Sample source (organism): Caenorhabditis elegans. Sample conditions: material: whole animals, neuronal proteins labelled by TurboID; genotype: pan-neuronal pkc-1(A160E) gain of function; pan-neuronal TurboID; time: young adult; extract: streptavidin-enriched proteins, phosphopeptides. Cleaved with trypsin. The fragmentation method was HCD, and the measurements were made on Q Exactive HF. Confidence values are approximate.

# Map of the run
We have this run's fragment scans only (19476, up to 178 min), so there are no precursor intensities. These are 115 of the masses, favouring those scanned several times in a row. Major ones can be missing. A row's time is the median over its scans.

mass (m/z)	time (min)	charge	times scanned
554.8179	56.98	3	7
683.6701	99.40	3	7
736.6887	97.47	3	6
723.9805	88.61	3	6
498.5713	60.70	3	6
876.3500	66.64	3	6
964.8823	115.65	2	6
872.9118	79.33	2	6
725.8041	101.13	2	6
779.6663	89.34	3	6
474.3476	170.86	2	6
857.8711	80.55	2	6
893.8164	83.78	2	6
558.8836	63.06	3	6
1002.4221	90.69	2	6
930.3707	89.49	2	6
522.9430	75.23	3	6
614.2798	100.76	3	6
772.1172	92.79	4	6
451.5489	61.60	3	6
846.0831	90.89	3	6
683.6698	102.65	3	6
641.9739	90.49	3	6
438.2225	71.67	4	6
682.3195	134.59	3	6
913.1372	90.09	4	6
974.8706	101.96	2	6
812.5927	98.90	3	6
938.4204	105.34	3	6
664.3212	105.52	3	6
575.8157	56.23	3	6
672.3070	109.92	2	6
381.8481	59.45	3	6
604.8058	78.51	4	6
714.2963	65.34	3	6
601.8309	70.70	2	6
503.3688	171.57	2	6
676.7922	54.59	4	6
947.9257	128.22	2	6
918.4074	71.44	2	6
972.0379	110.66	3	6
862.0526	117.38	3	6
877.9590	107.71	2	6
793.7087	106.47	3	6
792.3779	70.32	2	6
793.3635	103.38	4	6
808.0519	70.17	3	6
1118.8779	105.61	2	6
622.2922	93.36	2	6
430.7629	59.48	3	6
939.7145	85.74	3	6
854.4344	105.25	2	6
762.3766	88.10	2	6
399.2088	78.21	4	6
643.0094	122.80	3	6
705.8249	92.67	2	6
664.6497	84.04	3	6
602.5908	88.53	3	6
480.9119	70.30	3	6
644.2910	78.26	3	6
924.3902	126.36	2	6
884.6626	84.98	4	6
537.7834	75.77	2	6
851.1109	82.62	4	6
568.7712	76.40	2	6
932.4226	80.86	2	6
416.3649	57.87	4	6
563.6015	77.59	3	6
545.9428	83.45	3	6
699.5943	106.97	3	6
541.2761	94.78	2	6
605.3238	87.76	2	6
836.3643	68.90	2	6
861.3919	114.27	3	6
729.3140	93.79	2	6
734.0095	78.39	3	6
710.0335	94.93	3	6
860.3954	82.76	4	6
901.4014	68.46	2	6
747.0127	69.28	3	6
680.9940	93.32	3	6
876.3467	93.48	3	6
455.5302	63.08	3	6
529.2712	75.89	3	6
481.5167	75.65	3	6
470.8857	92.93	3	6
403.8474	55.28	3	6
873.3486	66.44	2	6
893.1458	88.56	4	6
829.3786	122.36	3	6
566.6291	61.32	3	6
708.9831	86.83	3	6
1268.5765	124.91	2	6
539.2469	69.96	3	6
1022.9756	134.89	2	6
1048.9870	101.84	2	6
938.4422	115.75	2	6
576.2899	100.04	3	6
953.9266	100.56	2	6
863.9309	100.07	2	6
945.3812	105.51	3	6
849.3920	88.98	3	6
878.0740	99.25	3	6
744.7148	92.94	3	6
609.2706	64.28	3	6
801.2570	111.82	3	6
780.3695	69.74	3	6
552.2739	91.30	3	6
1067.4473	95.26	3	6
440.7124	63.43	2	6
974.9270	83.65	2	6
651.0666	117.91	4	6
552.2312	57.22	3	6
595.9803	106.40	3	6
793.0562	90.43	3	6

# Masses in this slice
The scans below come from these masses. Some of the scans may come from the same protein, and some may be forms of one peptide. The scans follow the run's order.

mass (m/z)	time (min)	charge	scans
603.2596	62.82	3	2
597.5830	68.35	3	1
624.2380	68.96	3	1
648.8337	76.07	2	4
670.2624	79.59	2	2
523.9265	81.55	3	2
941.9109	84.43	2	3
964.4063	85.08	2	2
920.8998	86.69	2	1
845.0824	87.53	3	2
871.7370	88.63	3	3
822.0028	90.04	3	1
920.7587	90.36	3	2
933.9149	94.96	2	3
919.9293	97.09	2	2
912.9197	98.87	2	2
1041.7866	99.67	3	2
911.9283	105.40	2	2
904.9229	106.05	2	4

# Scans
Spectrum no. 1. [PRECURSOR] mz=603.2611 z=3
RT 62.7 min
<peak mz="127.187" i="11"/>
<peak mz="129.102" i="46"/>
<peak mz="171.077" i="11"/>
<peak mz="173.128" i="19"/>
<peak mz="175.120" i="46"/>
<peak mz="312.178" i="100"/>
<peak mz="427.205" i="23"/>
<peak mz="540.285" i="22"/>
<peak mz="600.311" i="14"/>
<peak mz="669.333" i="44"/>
Explained peaks: 175.120 y(1) | 312.178 y(2) | 427.205 y(3) | 540.285 y(4) | 600.311 b(5) | 669.333 y(5)
What it could be:
  QRDSIEDS(ph)QEIDHR 75%
  QRDS(ph)IEDSQEIDHR 10%
Source protein: Protein clarinet (cla-1, W6RTA4)

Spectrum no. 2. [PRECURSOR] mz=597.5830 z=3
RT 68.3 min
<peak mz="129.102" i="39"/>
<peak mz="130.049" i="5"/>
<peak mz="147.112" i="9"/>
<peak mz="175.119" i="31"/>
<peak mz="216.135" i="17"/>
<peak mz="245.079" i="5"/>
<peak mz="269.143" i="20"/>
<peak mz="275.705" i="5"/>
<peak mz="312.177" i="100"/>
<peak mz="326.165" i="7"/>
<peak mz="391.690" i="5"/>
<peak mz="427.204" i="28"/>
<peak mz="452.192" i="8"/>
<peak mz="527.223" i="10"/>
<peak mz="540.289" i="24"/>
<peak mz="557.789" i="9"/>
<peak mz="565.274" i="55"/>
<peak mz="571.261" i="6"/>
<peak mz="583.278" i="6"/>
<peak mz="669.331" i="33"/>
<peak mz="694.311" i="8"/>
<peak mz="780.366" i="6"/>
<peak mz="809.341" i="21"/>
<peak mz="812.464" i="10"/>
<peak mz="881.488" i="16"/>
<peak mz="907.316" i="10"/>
Explained peaks: 175.119 y(1) | 245.079 int(ED) | 312.177 y(2) | 326.165 y(5)-H2O(2+) | 427.204 y(3) | 452.192 b(4)-H3PO4 | 540.289 y(4) | 565.274 b(5)-H3PO4 | 669.331 y(5) | 694.311 b(6)-H3PO4 | 780.366 y(6)-NH3 | 809.341 b(7)-H3PO4 | 907.316 b(7)
What it could be:
  (pyro)-QRDS(ph)IEDSQEIDHR 95%
Source protein: Protein clarinet (cla-1, W6RTA4)

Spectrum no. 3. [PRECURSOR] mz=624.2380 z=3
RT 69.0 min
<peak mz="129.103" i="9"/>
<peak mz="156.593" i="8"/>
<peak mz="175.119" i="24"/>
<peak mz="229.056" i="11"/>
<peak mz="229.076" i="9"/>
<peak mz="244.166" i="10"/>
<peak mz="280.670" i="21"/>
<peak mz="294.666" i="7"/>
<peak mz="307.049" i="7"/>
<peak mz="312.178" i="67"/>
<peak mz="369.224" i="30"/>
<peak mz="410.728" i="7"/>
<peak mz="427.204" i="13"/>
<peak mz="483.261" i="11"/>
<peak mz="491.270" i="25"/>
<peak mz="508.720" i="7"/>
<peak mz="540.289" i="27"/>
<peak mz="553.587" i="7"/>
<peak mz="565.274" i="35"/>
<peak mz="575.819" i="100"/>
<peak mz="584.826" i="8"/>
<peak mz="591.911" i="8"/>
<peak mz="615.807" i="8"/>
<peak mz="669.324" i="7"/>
Compared with scan 2, this peptide measures about 79.97 Da heavier. Shared peaks include scan 2's y(1), y(2), y(3) and y(4).
Explained peaks: 156.593 y(2)(2+) | 175.119 y(1) | 312.178 y(2) | 427.204 y(3) | 540.289 y(4) | 565.274 b(5)-H3PO4
What it could be:
  (pyro)-QRDS(ph)IEDS(ph)QEIDHR 90%
Source protein: Protein clarinet (cla-1, W6RTA4)

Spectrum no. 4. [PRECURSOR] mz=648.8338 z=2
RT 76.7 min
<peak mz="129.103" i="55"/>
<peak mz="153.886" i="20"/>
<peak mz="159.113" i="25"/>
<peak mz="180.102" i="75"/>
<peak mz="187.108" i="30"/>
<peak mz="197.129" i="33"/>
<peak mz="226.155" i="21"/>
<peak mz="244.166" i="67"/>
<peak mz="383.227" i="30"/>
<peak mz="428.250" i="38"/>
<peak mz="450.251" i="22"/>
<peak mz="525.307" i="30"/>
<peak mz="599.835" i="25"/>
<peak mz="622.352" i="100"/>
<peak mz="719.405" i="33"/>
Explained peaks: 129.103 y(1)-H2O | 159.113 a(2) | 187.108 b(2) | 383.227 b(4)-H3PO4 | 428.250 y(4) | 450.251 y(9)-H3PO4(2+) | 525.307 y(5) | 599.835 precursor-H3PO4(2+) | 622.352 y(6) | 719.405 y(7)
What it could be:
  VSLT(ph)PPPPPPSK 98%
Source protein: Protein clarinet (cla-1, W6RTA4)

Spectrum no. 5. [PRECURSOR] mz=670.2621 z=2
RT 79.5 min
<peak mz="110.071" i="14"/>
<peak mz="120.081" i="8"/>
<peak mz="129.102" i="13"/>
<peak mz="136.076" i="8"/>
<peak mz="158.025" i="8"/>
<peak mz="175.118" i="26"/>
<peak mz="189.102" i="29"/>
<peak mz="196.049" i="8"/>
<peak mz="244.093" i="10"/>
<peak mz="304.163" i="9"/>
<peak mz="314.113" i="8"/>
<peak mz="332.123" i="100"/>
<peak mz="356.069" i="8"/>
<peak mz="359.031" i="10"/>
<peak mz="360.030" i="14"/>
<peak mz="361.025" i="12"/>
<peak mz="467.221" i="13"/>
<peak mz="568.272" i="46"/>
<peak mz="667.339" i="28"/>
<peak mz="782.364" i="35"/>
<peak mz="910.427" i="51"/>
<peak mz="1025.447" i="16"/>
Explained peaks: 120.081 immonium F | 136.076 immonium Y | 175.118 y(1) | 244.093 int(DQ) | 304.163 y(2) | 332.123 b(3)-H3PO4 | 467.221 y(3) | 568.272 y(4) | 667.339 y(5) | 782.364 y(6) | 910.427 y(7) | 1025.447 y(8)
What it could be:
  S(ph)FDQDVTYER 99%
Source protein: Protein clarinet (cla-1, W6RTA4)

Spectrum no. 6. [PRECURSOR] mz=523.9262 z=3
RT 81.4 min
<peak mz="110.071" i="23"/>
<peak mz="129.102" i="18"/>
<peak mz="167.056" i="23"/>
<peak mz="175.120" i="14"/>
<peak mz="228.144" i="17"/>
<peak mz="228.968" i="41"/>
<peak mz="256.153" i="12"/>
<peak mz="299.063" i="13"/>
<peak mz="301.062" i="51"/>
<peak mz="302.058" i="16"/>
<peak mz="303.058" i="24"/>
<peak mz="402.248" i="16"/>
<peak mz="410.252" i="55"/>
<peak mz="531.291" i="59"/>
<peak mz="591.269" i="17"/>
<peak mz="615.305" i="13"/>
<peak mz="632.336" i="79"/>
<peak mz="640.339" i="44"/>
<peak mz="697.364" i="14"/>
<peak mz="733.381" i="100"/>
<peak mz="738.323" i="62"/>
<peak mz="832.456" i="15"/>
Explained peaks: 175.120 y(1) | 228.144 b(2) | 256.153 b(5)-H3PO4(2+) | 402.248 y(3) | 410.252 b(4)-H3PO4 | 531.291 y(4) | 591.269 b(5)-H2O | 615.305 y(5)-NH3 | 632.336 y(5) | 640.339 b(6)-H3PO4 | 733.381 y(6) | 738.323 b(6) | 832.456 y(7)
What it could be:
  RAS(ph)ITEVTTENLR 99%
Source protein: Protein clarinet (cla-1, W6RTA4)

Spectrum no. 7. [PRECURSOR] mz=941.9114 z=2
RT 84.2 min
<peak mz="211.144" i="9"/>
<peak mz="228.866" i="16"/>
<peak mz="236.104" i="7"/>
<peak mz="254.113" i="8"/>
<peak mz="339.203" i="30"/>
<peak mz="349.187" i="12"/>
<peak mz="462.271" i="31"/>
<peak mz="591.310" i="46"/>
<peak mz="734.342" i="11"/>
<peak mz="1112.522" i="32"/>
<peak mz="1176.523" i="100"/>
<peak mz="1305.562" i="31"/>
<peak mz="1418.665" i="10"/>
Explained peaks: 211.144 int(PL) | 254.113 b(3)-H3PO4 | 734.342 y(6) | 1112.522 y(10)-CH4SO | 1176.523 y(10) | 1305.562 y(11) | 1418.665 y(12)
What it could be:
  SS(ph)PLLEPSEEPVM(ox)ESR 70%
  S(ph)SPLLEPSEEPVM(ox)ESR 20%
Source protein: Protein clarinet (cla-1, W6RTA4)

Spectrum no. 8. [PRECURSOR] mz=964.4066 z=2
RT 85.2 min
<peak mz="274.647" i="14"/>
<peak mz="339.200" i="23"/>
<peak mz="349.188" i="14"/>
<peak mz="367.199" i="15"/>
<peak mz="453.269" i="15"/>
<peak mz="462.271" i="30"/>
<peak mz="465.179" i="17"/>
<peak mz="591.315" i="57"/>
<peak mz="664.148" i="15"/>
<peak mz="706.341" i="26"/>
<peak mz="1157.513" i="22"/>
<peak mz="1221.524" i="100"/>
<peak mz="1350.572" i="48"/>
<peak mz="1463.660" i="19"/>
Explained peaks: 367.199 b(4)-H3PO4 | 465.179 b(4) | 706.341 y(6) | 1221.524 y(10) | 1350.572 y(11) | 1463.660 y(12)
What it could be:
  SS(ph)PLLEPC(cam)EEPVM(ox)ESK 75%
  S(ph)SPLLEPC(cam)EEPVM(ox)ESK 15%
Source protein: Protein clarinet (cla-1, W6RTA4)

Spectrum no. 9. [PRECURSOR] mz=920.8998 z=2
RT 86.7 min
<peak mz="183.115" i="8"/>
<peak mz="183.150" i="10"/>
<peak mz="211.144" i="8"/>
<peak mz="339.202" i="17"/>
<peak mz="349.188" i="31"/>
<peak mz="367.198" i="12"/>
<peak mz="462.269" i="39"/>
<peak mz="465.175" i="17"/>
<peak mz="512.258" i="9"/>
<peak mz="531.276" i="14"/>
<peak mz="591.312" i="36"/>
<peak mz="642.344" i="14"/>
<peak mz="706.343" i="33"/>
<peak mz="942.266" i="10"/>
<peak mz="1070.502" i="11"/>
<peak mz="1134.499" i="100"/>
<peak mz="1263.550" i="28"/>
Explained peaks: 183.150 int(PL-CO) | 211.144 int(PL) | 367.198 b(4)-H3PO4 | 465.175 b(4) | 642.344 y(6)-CH4SO | 706.343 y(6) | 1070.502 y(10)-CH4SO | 1134.499 y(10) | 1263.550 y(11)
What it could be:
  SS(ph)PLLEPSEDPVM(ox)ESK 70%
  S(ph)SPLLEPSEDPVM(ox)ESK 20%
Source protein: Protein clarinet (cla-1, W6RTA4)

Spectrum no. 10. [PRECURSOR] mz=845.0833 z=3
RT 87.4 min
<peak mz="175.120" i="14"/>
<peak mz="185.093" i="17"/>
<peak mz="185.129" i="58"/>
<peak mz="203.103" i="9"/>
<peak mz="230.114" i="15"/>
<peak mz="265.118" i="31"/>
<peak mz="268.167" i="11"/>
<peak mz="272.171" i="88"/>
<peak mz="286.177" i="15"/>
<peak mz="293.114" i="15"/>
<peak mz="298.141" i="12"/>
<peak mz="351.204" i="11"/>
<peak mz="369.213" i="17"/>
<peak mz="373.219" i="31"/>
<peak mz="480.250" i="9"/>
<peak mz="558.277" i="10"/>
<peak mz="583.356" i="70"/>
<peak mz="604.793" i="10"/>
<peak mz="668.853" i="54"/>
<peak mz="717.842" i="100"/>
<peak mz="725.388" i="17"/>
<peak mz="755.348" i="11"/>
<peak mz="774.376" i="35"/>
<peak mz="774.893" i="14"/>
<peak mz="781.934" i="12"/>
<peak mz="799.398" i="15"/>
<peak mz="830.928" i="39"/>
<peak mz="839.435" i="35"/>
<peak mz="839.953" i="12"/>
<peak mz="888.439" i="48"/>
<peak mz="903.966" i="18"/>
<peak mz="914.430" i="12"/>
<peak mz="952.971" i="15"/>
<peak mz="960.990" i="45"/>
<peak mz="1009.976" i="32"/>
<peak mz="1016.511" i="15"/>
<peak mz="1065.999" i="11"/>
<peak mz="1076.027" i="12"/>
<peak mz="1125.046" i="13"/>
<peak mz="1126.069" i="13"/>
Explained peaks: 175.120 y(1) | 185.093 int(TT-H2O) | 185.129 b(2) | 203.103 int(TT) | 230.114 int(TQ) | 268.167 b(3)-H2O | 272.171 y(2) | 286.177 b(3) | 369.213 b(4)-H2O | 373.219 y(3) | 583.356 y(5) | 604.793 y(10)(2+) | 668.853 y(12)-H3PO4(2+) | 717.842 y(12)(2+) | 725.388 y(13)-H3PO4(2+) | 774.376 y(13)(2+) | 781.934 y(14)-H3PO4(2+) | 830.928 y(14)(2+) | 888.439 y(15)(2+) | 903.966 y(16)-H3PO4(2+) | 952.971 y(16)(2+) | 960.990 y(17)-H3PO4(2+) | 1009.976 y(17)(2+) | 1016.511 y(8)-H2O | 1126.069 y(20)-H3PO4(2+)
What it could be:
  LATTQNEDIIPESSQRS(ph)PITPR 70%
  LATTQNEDIIPES(ph)SQRSPITPR 15%
  LATTQNEDIIPESS(ph)QRSPITPR 15%
Source protein: Protein clarinet (cla-1, W6RTA4)

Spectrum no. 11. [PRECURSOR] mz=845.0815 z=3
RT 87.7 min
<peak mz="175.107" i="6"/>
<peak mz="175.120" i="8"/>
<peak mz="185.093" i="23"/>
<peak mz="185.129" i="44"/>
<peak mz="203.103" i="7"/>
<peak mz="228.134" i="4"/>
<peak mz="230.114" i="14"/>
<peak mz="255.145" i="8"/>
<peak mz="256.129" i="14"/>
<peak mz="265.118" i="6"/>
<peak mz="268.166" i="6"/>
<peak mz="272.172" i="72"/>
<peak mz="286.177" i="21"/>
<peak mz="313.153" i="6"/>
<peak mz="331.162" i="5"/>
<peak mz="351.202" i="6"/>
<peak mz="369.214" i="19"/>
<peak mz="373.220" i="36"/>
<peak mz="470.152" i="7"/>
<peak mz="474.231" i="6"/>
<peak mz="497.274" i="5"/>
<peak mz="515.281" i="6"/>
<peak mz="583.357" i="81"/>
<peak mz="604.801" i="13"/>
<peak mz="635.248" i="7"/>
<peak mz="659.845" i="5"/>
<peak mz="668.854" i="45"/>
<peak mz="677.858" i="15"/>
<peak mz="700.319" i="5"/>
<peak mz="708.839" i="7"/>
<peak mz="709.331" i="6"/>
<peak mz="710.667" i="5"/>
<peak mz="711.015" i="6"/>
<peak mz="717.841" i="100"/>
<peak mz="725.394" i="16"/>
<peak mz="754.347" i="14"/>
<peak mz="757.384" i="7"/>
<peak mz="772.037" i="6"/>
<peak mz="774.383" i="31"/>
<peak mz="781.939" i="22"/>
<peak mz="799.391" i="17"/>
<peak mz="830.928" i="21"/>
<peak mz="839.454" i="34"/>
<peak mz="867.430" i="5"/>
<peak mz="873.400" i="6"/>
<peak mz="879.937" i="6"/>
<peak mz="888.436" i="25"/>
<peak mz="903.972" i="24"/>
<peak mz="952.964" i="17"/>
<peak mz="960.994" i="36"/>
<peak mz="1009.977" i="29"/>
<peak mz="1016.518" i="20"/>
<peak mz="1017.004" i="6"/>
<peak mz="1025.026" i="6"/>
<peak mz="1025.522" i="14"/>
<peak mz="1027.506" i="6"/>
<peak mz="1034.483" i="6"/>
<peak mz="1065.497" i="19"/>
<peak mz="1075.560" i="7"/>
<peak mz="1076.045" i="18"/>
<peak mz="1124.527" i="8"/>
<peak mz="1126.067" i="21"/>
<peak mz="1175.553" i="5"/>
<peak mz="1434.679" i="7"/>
Explained peaks: 175.107 int(TT-CO) | 175.120 y(1) | 185.093 int(TT-H2O) | 185.129 b(2) | 203.103 int(TT) | 230.114 int(TQ) | 255.145 y(2)-NH3 | 268.166 b(3)-H2O | 272.172 y(2) | 286.177 b(3) | 313.153 int(TTQ-H2O) | 331.162 int(TTQ) | 369.214 b(4)-H2O | 373.220 y(3) | 497.274 b(5)-H2O | 515.281 b(5) | 583.357 y(5) | 604.801 y(10)(2+) | 668.854 y(12)-H3PO4(2+) | 708.839 y(12)-H2O(2+) | 709.331 y(12)-NH3(2+) | 717.841 y(12)(2+) | 725.394 y(13)-H3PO4(2+) | 774.383 y(13)(2+) | 781.939 y(14)-H3PO4(2+) | 830.928 y(14)(2+) | 839.454 y(15)-H3PO4(2+) | 873.400 b(8) | 879.937 y(15)-NH3(2+) | 888.436 y(15)(2+) | 903.972 y(16)-H3PO4(2+) | 952.964 y(16)(2+) | 960.994 y(17)-H3PO4(2+) | 1009.977 y(17)(2+) | 1016.518 y(8)-H2O | 1025.026 y(18)-H3PO4(2+) | 1025.522 y(18)-H3PO4(2+)+i | 1065.497 y(18)-NH3(2+) | 1075.560 y(19)-H3PO4(2+) | 1124.527 y(19)(2+) | 1126.067 y(20)-H3PO4(2+) | 1434.679 y(12)
What it could be:
  LATTQNEDIIPESSQRS(ph)PITPR 70%
  LATTQNEDIIPES(ph)SQRSPITPR 15%
  LATTQNEDIIPESS(ph)QRSPITPR 10%
Source protein: Protein clarinet (cla-1, W6RTA4)

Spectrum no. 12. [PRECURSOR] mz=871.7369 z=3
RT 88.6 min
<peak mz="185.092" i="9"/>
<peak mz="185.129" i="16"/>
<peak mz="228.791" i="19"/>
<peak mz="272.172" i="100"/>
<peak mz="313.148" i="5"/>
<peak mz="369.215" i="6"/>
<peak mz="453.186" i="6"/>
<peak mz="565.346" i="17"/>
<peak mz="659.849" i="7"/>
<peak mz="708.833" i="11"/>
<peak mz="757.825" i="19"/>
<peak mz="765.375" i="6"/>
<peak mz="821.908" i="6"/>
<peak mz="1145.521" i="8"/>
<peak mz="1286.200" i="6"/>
Explained peaks: 185.129 b(2) | 272.172 y(2) | 369.215 b(4)-H2O | 453.186 y(3) | 565.346 y(5)-H3PO4 | 708.833 y(12)-H3PO4(2+) | 757.825 y(12)(2+) | 765.375 y(13)-H3PO4(2+) | 821.908 y(14)-H3PO4(2+)
What it could be:
  LATTQNEDIIPESSQRS(ph)PIT(ph)PR 60%
  LATTQNEDIIPES(ph)SQRSPIT(ph)PR 15%
  LATTQNEDIIPESS(ph)QRSPIT(ph)PR 15%
Source protein: Protein clarinet (cla-1, W6RTA4)

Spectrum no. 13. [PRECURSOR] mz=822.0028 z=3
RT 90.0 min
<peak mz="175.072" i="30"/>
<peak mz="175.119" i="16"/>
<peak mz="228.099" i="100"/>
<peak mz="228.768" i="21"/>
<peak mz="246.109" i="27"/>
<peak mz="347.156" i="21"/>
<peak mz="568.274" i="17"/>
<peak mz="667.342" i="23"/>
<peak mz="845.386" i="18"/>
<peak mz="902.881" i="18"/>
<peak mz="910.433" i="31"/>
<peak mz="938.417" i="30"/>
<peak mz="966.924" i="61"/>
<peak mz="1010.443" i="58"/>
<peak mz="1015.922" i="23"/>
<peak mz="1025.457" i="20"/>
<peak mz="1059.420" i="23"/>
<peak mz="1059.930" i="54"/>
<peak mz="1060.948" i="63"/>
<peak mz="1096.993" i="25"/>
Relative to scan 5, the neutral mass is about 1124.48 Da heavier. Recurring here: scan 5's y(1), y(4), y(5), y(7) and y(8).
Explained peaks: 175.072 b(2) | 175.119 y(1) | 228.099 b(3)-H2O | 246.109 b(3) | 347.156 b(4) | 568.274 y(4) | 667.342 y(5) | 845.386 y(13)-H3PO4(2+) | 902.881 y(14)-H3PO4(2+) | 910.433 y(7) | 938.417 y(15)-H3PO4(2+) | 966.924 y(16)-H3PO4(2+) | 1010.443 y(17)-H3PO4(2+) | 1015.922 y(16)(2+) | 1025.457 y(8) | 1059.420 y(17)(2+) | 1059.930 y(17)(2+)+i | 1060.948 y(18)-H3PO4(2+)
What it could be:
  SSATSGADYERS(ph)FDQDVTYER 99%
Source protein: Protein clarinet (cla-1, W6RTA4)

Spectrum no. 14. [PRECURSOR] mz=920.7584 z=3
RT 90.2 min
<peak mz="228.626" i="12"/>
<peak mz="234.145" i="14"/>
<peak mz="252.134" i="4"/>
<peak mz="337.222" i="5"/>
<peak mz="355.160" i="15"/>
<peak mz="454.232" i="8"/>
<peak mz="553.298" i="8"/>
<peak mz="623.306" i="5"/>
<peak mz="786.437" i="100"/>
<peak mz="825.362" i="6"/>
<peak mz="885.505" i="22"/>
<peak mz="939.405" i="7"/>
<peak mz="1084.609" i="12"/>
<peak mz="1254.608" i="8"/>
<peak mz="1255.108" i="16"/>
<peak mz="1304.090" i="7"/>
Explained peaks: 234.145 y(2) | 252.134 b(3) | 355.160 int(PEQ) | 454.232 int(QVPE) | 553.298 int(PEQVV) | 623.306 b(6) | 786.437 y(7) | 885.505 y(8) | 1084.609 y(10) | 1254.608 y(22)-H3PO4(2+) | 1255.108 y(22)-H3PO4(2+)+i
What it could be:
  GPPLEEVREES(ph)EEDAQVPEQVVSK 90%
Source protein: Protein clarinet (cla-1, W6RTA4)

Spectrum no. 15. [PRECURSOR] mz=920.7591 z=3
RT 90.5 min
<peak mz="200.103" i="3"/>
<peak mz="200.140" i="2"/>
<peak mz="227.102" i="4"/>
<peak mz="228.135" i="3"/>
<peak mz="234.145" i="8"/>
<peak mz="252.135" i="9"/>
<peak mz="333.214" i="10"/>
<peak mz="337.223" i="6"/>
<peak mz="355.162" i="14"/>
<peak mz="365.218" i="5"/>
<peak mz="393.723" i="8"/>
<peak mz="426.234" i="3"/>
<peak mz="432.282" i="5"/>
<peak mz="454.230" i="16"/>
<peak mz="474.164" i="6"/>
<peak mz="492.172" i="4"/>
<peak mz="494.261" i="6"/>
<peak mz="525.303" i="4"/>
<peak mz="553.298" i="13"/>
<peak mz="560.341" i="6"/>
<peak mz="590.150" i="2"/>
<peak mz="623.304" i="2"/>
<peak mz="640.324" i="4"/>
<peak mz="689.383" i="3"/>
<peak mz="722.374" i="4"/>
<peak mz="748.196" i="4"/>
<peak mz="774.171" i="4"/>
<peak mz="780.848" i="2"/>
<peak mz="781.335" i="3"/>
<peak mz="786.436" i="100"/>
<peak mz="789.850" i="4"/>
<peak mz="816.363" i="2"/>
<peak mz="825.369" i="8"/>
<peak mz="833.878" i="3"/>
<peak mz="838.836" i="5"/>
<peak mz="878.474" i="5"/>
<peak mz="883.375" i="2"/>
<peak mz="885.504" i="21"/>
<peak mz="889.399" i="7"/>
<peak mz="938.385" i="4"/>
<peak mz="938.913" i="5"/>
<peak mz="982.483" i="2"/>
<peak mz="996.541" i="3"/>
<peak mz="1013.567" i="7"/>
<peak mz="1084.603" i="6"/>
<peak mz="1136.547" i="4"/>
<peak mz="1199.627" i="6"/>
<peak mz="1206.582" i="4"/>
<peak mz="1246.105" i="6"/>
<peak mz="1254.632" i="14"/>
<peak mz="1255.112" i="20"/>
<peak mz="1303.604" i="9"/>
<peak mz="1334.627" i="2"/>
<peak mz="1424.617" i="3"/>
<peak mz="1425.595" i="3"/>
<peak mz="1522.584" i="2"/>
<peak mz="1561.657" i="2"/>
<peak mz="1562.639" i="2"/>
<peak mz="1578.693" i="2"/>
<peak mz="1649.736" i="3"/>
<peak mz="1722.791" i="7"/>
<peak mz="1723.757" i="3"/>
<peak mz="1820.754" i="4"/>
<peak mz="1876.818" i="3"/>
The same precursor as scan 14 and at about the same time. The peaks in common include scan 14's b(3), b(6), y(2), y(7), y(8) and y(10).
Explained peaks: 200.103 int(AQ) | 200.140 int(QV-CO) | 227.102 int(PE) | 228.135 int(QV) | 234.145 y(2) | 252.135 b(3) | 333.214 y(3) | 337.223 a(4) | 355.162 int(PEQ) | 365.218 b(4) | 393.723 y(7)(2+) | 432.282 y(4) | 454.230 int(QVPE) | 494.261 b(5) | 553.298 int(PEQVV) | 560.341 y(5) | 623.304 b(6) | 689.383 y(6) | 722.374 b(7) | 786.436 y(7) | 789.850 b(14)-H3PO4(2+) | 825.369 b(15)-H3PO4(2+) | 838.836 b(14)(2+) | 878.474 b(8) | 885.504 y(8) | 889.399 b(16)-H3PO4(2+) | 938.385 b(16)(2+) | 996.541 y(9)-NH3 | 1013.567 y(9) | 1084.603 y(10) | 1199.627 y(11) | 1303.604 y(22)(2+) | 1334.627 b(12)-H3PO4 | 1561.657 b(13) | 1578.693 b(14)-H3PO4 | 1649.736 b(15)-H3PO4
What it could be:
  GPPLEEVREES(ph)EEDAQVPEQVVSK 99%
Source protein: Protein clarinet (cla-1, W6RTA4)

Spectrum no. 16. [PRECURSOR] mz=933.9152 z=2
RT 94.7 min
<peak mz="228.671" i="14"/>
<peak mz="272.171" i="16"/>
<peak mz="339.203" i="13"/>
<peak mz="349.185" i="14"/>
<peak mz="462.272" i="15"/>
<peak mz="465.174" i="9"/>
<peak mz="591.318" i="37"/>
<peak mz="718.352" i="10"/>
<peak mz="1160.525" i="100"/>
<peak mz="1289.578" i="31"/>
Explained peaks: 465.174 b(4) | 718.352 y(6) | 1160.525 y(10) | 1289.578 y(11)
What it could be:
  SS(ph)PLLEPSEEPVMESR 70%
  S(ph)SPLLEPSEEPVMESR 20%
Source protein: Protein clarinet (cla-1, W6RTA4)

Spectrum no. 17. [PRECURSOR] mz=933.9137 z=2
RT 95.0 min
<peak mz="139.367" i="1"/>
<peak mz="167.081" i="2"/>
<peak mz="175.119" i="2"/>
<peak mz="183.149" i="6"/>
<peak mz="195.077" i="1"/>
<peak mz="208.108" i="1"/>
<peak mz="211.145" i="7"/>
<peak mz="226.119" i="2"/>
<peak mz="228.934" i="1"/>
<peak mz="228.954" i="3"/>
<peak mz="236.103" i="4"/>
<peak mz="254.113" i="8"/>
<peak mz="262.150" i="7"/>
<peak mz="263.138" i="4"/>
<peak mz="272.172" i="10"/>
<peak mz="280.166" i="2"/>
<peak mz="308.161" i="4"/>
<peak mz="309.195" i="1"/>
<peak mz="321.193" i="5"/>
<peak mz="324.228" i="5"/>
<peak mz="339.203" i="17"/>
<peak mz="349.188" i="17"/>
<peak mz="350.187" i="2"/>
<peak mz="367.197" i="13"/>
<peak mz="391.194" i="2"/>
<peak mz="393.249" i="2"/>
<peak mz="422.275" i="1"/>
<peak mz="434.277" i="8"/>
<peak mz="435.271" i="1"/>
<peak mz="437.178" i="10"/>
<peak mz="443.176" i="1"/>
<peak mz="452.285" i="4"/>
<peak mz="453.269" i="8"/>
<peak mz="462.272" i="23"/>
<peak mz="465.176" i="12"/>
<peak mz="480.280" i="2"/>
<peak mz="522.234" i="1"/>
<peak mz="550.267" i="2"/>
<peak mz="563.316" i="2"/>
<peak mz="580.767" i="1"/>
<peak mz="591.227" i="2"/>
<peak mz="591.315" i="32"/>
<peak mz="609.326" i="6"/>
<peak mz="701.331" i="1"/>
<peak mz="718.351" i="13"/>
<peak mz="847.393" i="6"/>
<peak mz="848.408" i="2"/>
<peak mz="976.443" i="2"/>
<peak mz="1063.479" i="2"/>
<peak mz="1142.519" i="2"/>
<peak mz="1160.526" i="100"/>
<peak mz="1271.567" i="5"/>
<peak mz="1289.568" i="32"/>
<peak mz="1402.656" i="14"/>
Explained peaks: 175.119 y(1) | 183.149 int(PL-CO) | 211.145 int(PL) | 254.113 b(3)-H3PO4 | 262.150 y(2) | 324.228 int(PLL) | 367.197 b(4)-H3PO4 | 391.194 y(3) | 437.178 a(4) | 443.176 int(EPSE) | 453.269 int(PLLE) | 465.176 b(4) | 480.280 b(5)-H3PO4 | 522.234 y(4) | 580.767 y(10)(2+) | 609.326 b(6)-H3PO4 | 701.331 y(6)-NH3 | 718.351 y(6) | 847.393 y(7) | 976.443 y(8) | 1063.479 y(9) | 1142.519 y(10)-H2O | 1160.526 y(10) | 1271.567 y(11)-H2O | 1289.568 y(11) | 1402.656 y(12)
What it could be:
  SS(ph)PLLEPSEEPVMESR 85%
  S(ph)SPLLEPSEEPVMESR 10%
Source protein: Protein clarinet (cla-1, W6RTA4)

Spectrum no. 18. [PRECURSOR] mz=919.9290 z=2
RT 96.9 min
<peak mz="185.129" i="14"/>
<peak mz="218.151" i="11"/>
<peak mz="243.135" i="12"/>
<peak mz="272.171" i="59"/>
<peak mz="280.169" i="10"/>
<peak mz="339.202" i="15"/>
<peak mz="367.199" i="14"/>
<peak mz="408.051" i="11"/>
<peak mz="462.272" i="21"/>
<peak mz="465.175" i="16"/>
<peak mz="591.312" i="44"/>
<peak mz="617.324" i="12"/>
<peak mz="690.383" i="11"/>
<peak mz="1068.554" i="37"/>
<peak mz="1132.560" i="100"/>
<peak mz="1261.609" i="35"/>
Explained peaks: 243.135 int(LE) | 367.199 b(4)-H3PO4 | 465.175 b(4) | 690.383 y(6) | 1068.554 y(10)-CH4SO | 1132.560 y(10) | 1261.609 y(11)
What it could be:
  SS(ph)PLLEPSEEPVM(ox)LSK 65%
  S(ph)SPLLEPSEEPVM(ox)LSK 25%
Source protein: Protein clarinet (cla-1, W6RTA4)

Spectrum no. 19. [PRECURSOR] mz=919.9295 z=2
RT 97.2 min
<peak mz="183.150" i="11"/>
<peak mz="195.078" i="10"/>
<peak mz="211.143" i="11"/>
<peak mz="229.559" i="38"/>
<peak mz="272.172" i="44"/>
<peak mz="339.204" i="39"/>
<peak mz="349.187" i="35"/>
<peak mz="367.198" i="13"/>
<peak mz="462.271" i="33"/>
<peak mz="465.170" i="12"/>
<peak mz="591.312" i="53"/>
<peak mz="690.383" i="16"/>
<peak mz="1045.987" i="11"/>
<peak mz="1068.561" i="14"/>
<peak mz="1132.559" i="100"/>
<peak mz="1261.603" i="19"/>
Explained peaks: 367.198 b(4)-H3PO4 | 465.170 b(4) | 690.383 y(6) | 1068.561 y(10)-CH4SO | 1132.559 y(10) | 1261.603 y(11)
What it could be:
  SS(ph)PLLEPSEEPVM(ox)LSK 65%
  S(ph)SPLLEPSEEPVM(ox)LSK 25%
Source protein: Protein clarinet (cla-1, W6RTA4)

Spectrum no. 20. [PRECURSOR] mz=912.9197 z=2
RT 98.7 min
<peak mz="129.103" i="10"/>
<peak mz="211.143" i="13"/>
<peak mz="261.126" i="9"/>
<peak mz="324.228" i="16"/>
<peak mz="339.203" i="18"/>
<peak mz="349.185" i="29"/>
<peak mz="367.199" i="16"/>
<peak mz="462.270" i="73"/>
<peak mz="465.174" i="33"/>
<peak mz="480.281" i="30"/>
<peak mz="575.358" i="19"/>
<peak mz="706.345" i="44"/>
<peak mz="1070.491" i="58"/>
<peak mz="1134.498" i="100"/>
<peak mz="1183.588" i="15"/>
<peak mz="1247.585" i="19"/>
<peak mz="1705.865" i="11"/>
Explained peaks: 129.103 y(1)-H2O | 211.143 int(PL) | 324.228 int(PLL) | 367.199 b(4)-H3PO4 | 465.174 b(4) | 480.281 b(5)-H3PO4 | 706.345 y(6) | 1134.498 y(10) | 1183.588 y(11)-CH4SO | 1247.585 y(11)
What it could be:
  SS(ph)PLLIPSEDPVM(ox)ESK 75%
  S(ph)SPLLIPSEDPVM(ox)ESK 15%
Source protein: Protein clarinet (cla-1, W6RTA4)

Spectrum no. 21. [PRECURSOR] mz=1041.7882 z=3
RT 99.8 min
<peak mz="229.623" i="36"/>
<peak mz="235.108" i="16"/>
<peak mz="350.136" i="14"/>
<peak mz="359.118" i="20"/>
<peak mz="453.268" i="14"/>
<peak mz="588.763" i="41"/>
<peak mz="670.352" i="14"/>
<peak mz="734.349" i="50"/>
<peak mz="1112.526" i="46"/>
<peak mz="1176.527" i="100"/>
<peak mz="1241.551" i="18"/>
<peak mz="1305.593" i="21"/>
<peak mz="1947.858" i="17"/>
Explained peaks: 235.108 b(2) | 350.136 b(3) | 359.118 int(DQD) | 588.763 y(10)(2+) | 670.352 y(6)-CH4SO | 734.349 y(6) | 1112.526 y(10)-CH4SO | 1176.527 y(10) | 1241.551 b(10) | 1947.858 b(16)
What it could be:
  SFDQDVTYERSS(ph)PLLEPSEEPVM(ox)ESR 45%
  SFDQDVTYERS(ph)SPLLEPSEEPVM(ox)ESR 10%
Source protein: Protein clarinet (cla-1, W6RTA4), if the peptide is right

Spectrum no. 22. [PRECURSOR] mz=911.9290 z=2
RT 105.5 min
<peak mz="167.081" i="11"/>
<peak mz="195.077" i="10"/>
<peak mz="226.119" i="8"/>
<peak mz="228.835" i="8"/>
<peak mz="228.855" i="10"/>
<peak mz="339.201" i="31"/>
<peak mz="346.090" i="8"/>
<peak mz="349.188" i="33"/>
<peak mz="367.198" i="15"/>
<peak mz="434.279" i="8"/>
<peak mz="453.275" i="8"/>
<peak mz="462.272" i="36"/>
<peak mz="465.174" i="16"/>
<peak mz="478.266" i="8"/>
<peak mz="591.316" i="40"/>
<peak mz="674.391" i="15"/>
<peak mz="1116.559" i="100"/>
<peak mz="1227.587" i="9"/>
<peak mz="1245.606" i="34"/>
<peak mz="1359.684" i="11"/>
Explained peaks: 367.198 b(4)-H3PO4 | 465.174 b(4) | 478.266 y(4) | 674.391 y(6) | 1116.559 y(10) | 1227.587 y(11)-H2O | 1245.606 y(11)
What it could be:
  SS(ph)PLLEPSEEPVMLSK 70%
  S(ph)SPLLEPSEEPVMLSK 20%
Source protein: Protein clarinet (cla-1, W6RTA4)

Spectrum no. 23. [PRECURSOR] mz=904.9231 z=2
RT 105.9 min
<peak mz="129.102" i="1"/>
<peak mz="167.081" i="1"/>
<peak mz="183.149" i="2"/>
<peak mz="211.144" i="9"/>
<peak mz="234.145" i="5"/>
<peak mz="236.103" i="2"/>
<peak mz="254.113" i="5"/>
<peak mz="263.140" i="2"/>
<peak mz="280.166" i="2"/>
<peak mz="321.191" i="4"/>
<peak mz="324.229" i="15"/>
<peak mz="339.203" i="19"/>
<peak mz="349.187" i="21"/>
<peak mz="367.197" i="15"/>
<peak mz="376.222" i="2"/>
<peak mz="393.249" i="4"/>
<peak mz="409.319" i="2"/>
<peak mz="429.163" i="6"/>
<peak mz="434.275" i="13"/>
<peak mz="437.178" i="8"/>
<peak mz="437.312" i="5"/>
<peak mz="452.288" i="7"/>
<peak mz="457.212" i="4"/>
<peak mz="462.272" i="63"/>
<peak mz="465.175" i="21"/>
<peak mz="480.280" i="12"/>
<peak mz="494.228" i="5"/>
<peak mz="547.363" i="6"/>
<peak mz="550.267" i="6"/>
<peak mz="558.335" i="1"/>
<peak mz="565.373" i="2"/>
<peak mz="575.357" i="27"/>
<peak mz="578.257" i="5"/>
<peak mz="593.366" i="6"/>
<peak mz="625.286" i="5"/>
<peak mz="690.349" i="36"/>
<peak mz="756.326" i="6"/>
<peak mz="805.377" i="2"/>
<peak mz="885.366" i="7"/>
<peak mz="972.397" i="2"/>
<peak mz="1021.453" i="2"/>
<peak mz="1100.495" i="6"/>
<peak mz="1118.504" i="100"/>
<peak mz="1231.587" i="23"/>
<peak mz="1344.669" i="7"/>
Explained peaks: 129.102 y(1)-H2O | 183.149 int(PL-CO) | 211.144 int(PL) | 234.145 y(2) | 254.113 b(3)-H3PO4 | 324.229 int(PLL) | 367.197 b(4)-H3PO4 | 429.163 int(PSED) | 437.178 a(4) | 437.312 int(PLLI) | 457.212 int(PVME) | 465.175 b(4) | 480.280 b(5)-H3PO4 | 494.228 y(4) | 550.267 a(5) | 578.257 b(5) | 593.366 b(6)-H3PO4 | 625.286 int(PSEDPV) | 690.349 y(6) | 805.377 y(7) | 1021.453 y(9) | 1100.495 y(10)-H2O | 1118.504 y(10) | 1231.587 y(11) | 1344.669 y(12)
What it could be:
  SS(ph)PLLIPSEDPVMESK 75%
  S(ph)SPLLIPSEDPVMESK 25%
Source protein: Protein clarinet (cla-1, W6RTA4)

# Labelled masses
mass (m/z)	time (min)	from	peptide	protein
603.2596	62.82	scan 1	QRDSIEDS(ph)QEIDHR (site uncertain)	cla-1
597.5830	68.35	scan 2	(pyro)-QRDS(ph)IEDSQEIDHR	cla-1
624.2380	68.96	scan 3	(pyro)-QRDS(ph)IEDS(ph)QEIDHR	cla-1
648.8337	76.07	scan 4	VSLT(ph)PPPPPPSK	cla-1
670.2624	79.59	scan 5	S(ph)FDQDVTYER	cla-1
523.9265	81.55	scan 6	RAS(ph)ITEVTTENLR	cla-1
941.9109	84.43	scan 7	SS(ph)PLLEPSEEPVM(ox)ESR (site uncertain)	cla-1
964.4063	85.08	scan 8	SS(ph)PLLEPC(cam)EEPVM(ox)ESK (site uncertain)	cla-1
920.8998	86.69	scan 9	SS(ph)PLLEPSEDPVM(ox)ESK (site uncertain)	cla-1
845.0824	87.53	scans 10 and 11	LATTQNEDIIPESSQRS(ph)PITPR (site uncertain)	cla-1
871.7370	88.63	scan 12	LATTQNEDIIPESSQRS(ph)PIT(ph)PR (site uncertain)	cla-1
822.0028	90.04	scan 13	SSATSGADYERS(ph)FDQDVTYER	cla-1
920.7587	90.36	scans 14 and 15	GPPLEEVREES(ph)EEDAQVPEQVVSK	cla-1
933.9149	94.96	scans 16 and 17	SS(ph)PLLEPSEEPVMESR (site uncertain)	cla-1
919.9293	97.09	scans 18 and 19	SS(ph)PLLEPSEEPVM(ox)LSK (site uncertain)	cla-1
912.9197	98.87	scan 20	SS(ph)PLLIPSEDPVM(ox)ESK (site uncertain)	cla-1
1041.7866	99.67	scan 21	SFDQDVTYERSS(ph)PLLEPSEEPVM(ox)ESR (only a guess)	cla-1, if the peptide is right
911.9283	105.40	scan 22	SS(ph)PLLEPSEEPVMLSK (site uncertain)	cla-1
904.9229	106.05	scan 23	SS(ph)PLLIPSEDPVMESK (site uncertain)	cla-1

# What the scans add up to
- Scans 1, 2, 3, 4, 5, 6, 7, 8, 9, 10, 11, 12, 13, 14, 15, 16, 17, 18, 19, 20, 22 and 23: 12 peptides of Protein clarinet (cla-1, W6RTA4). These scans cover residues 13-36, 86-99, 121-142, 148-160, 550-559, 654-669, 748-763, 821-841, 1782-1797, 1970-1985, 3324-3339 and 3953-3964 of its 8922 residues. Scan 21 may belong here too.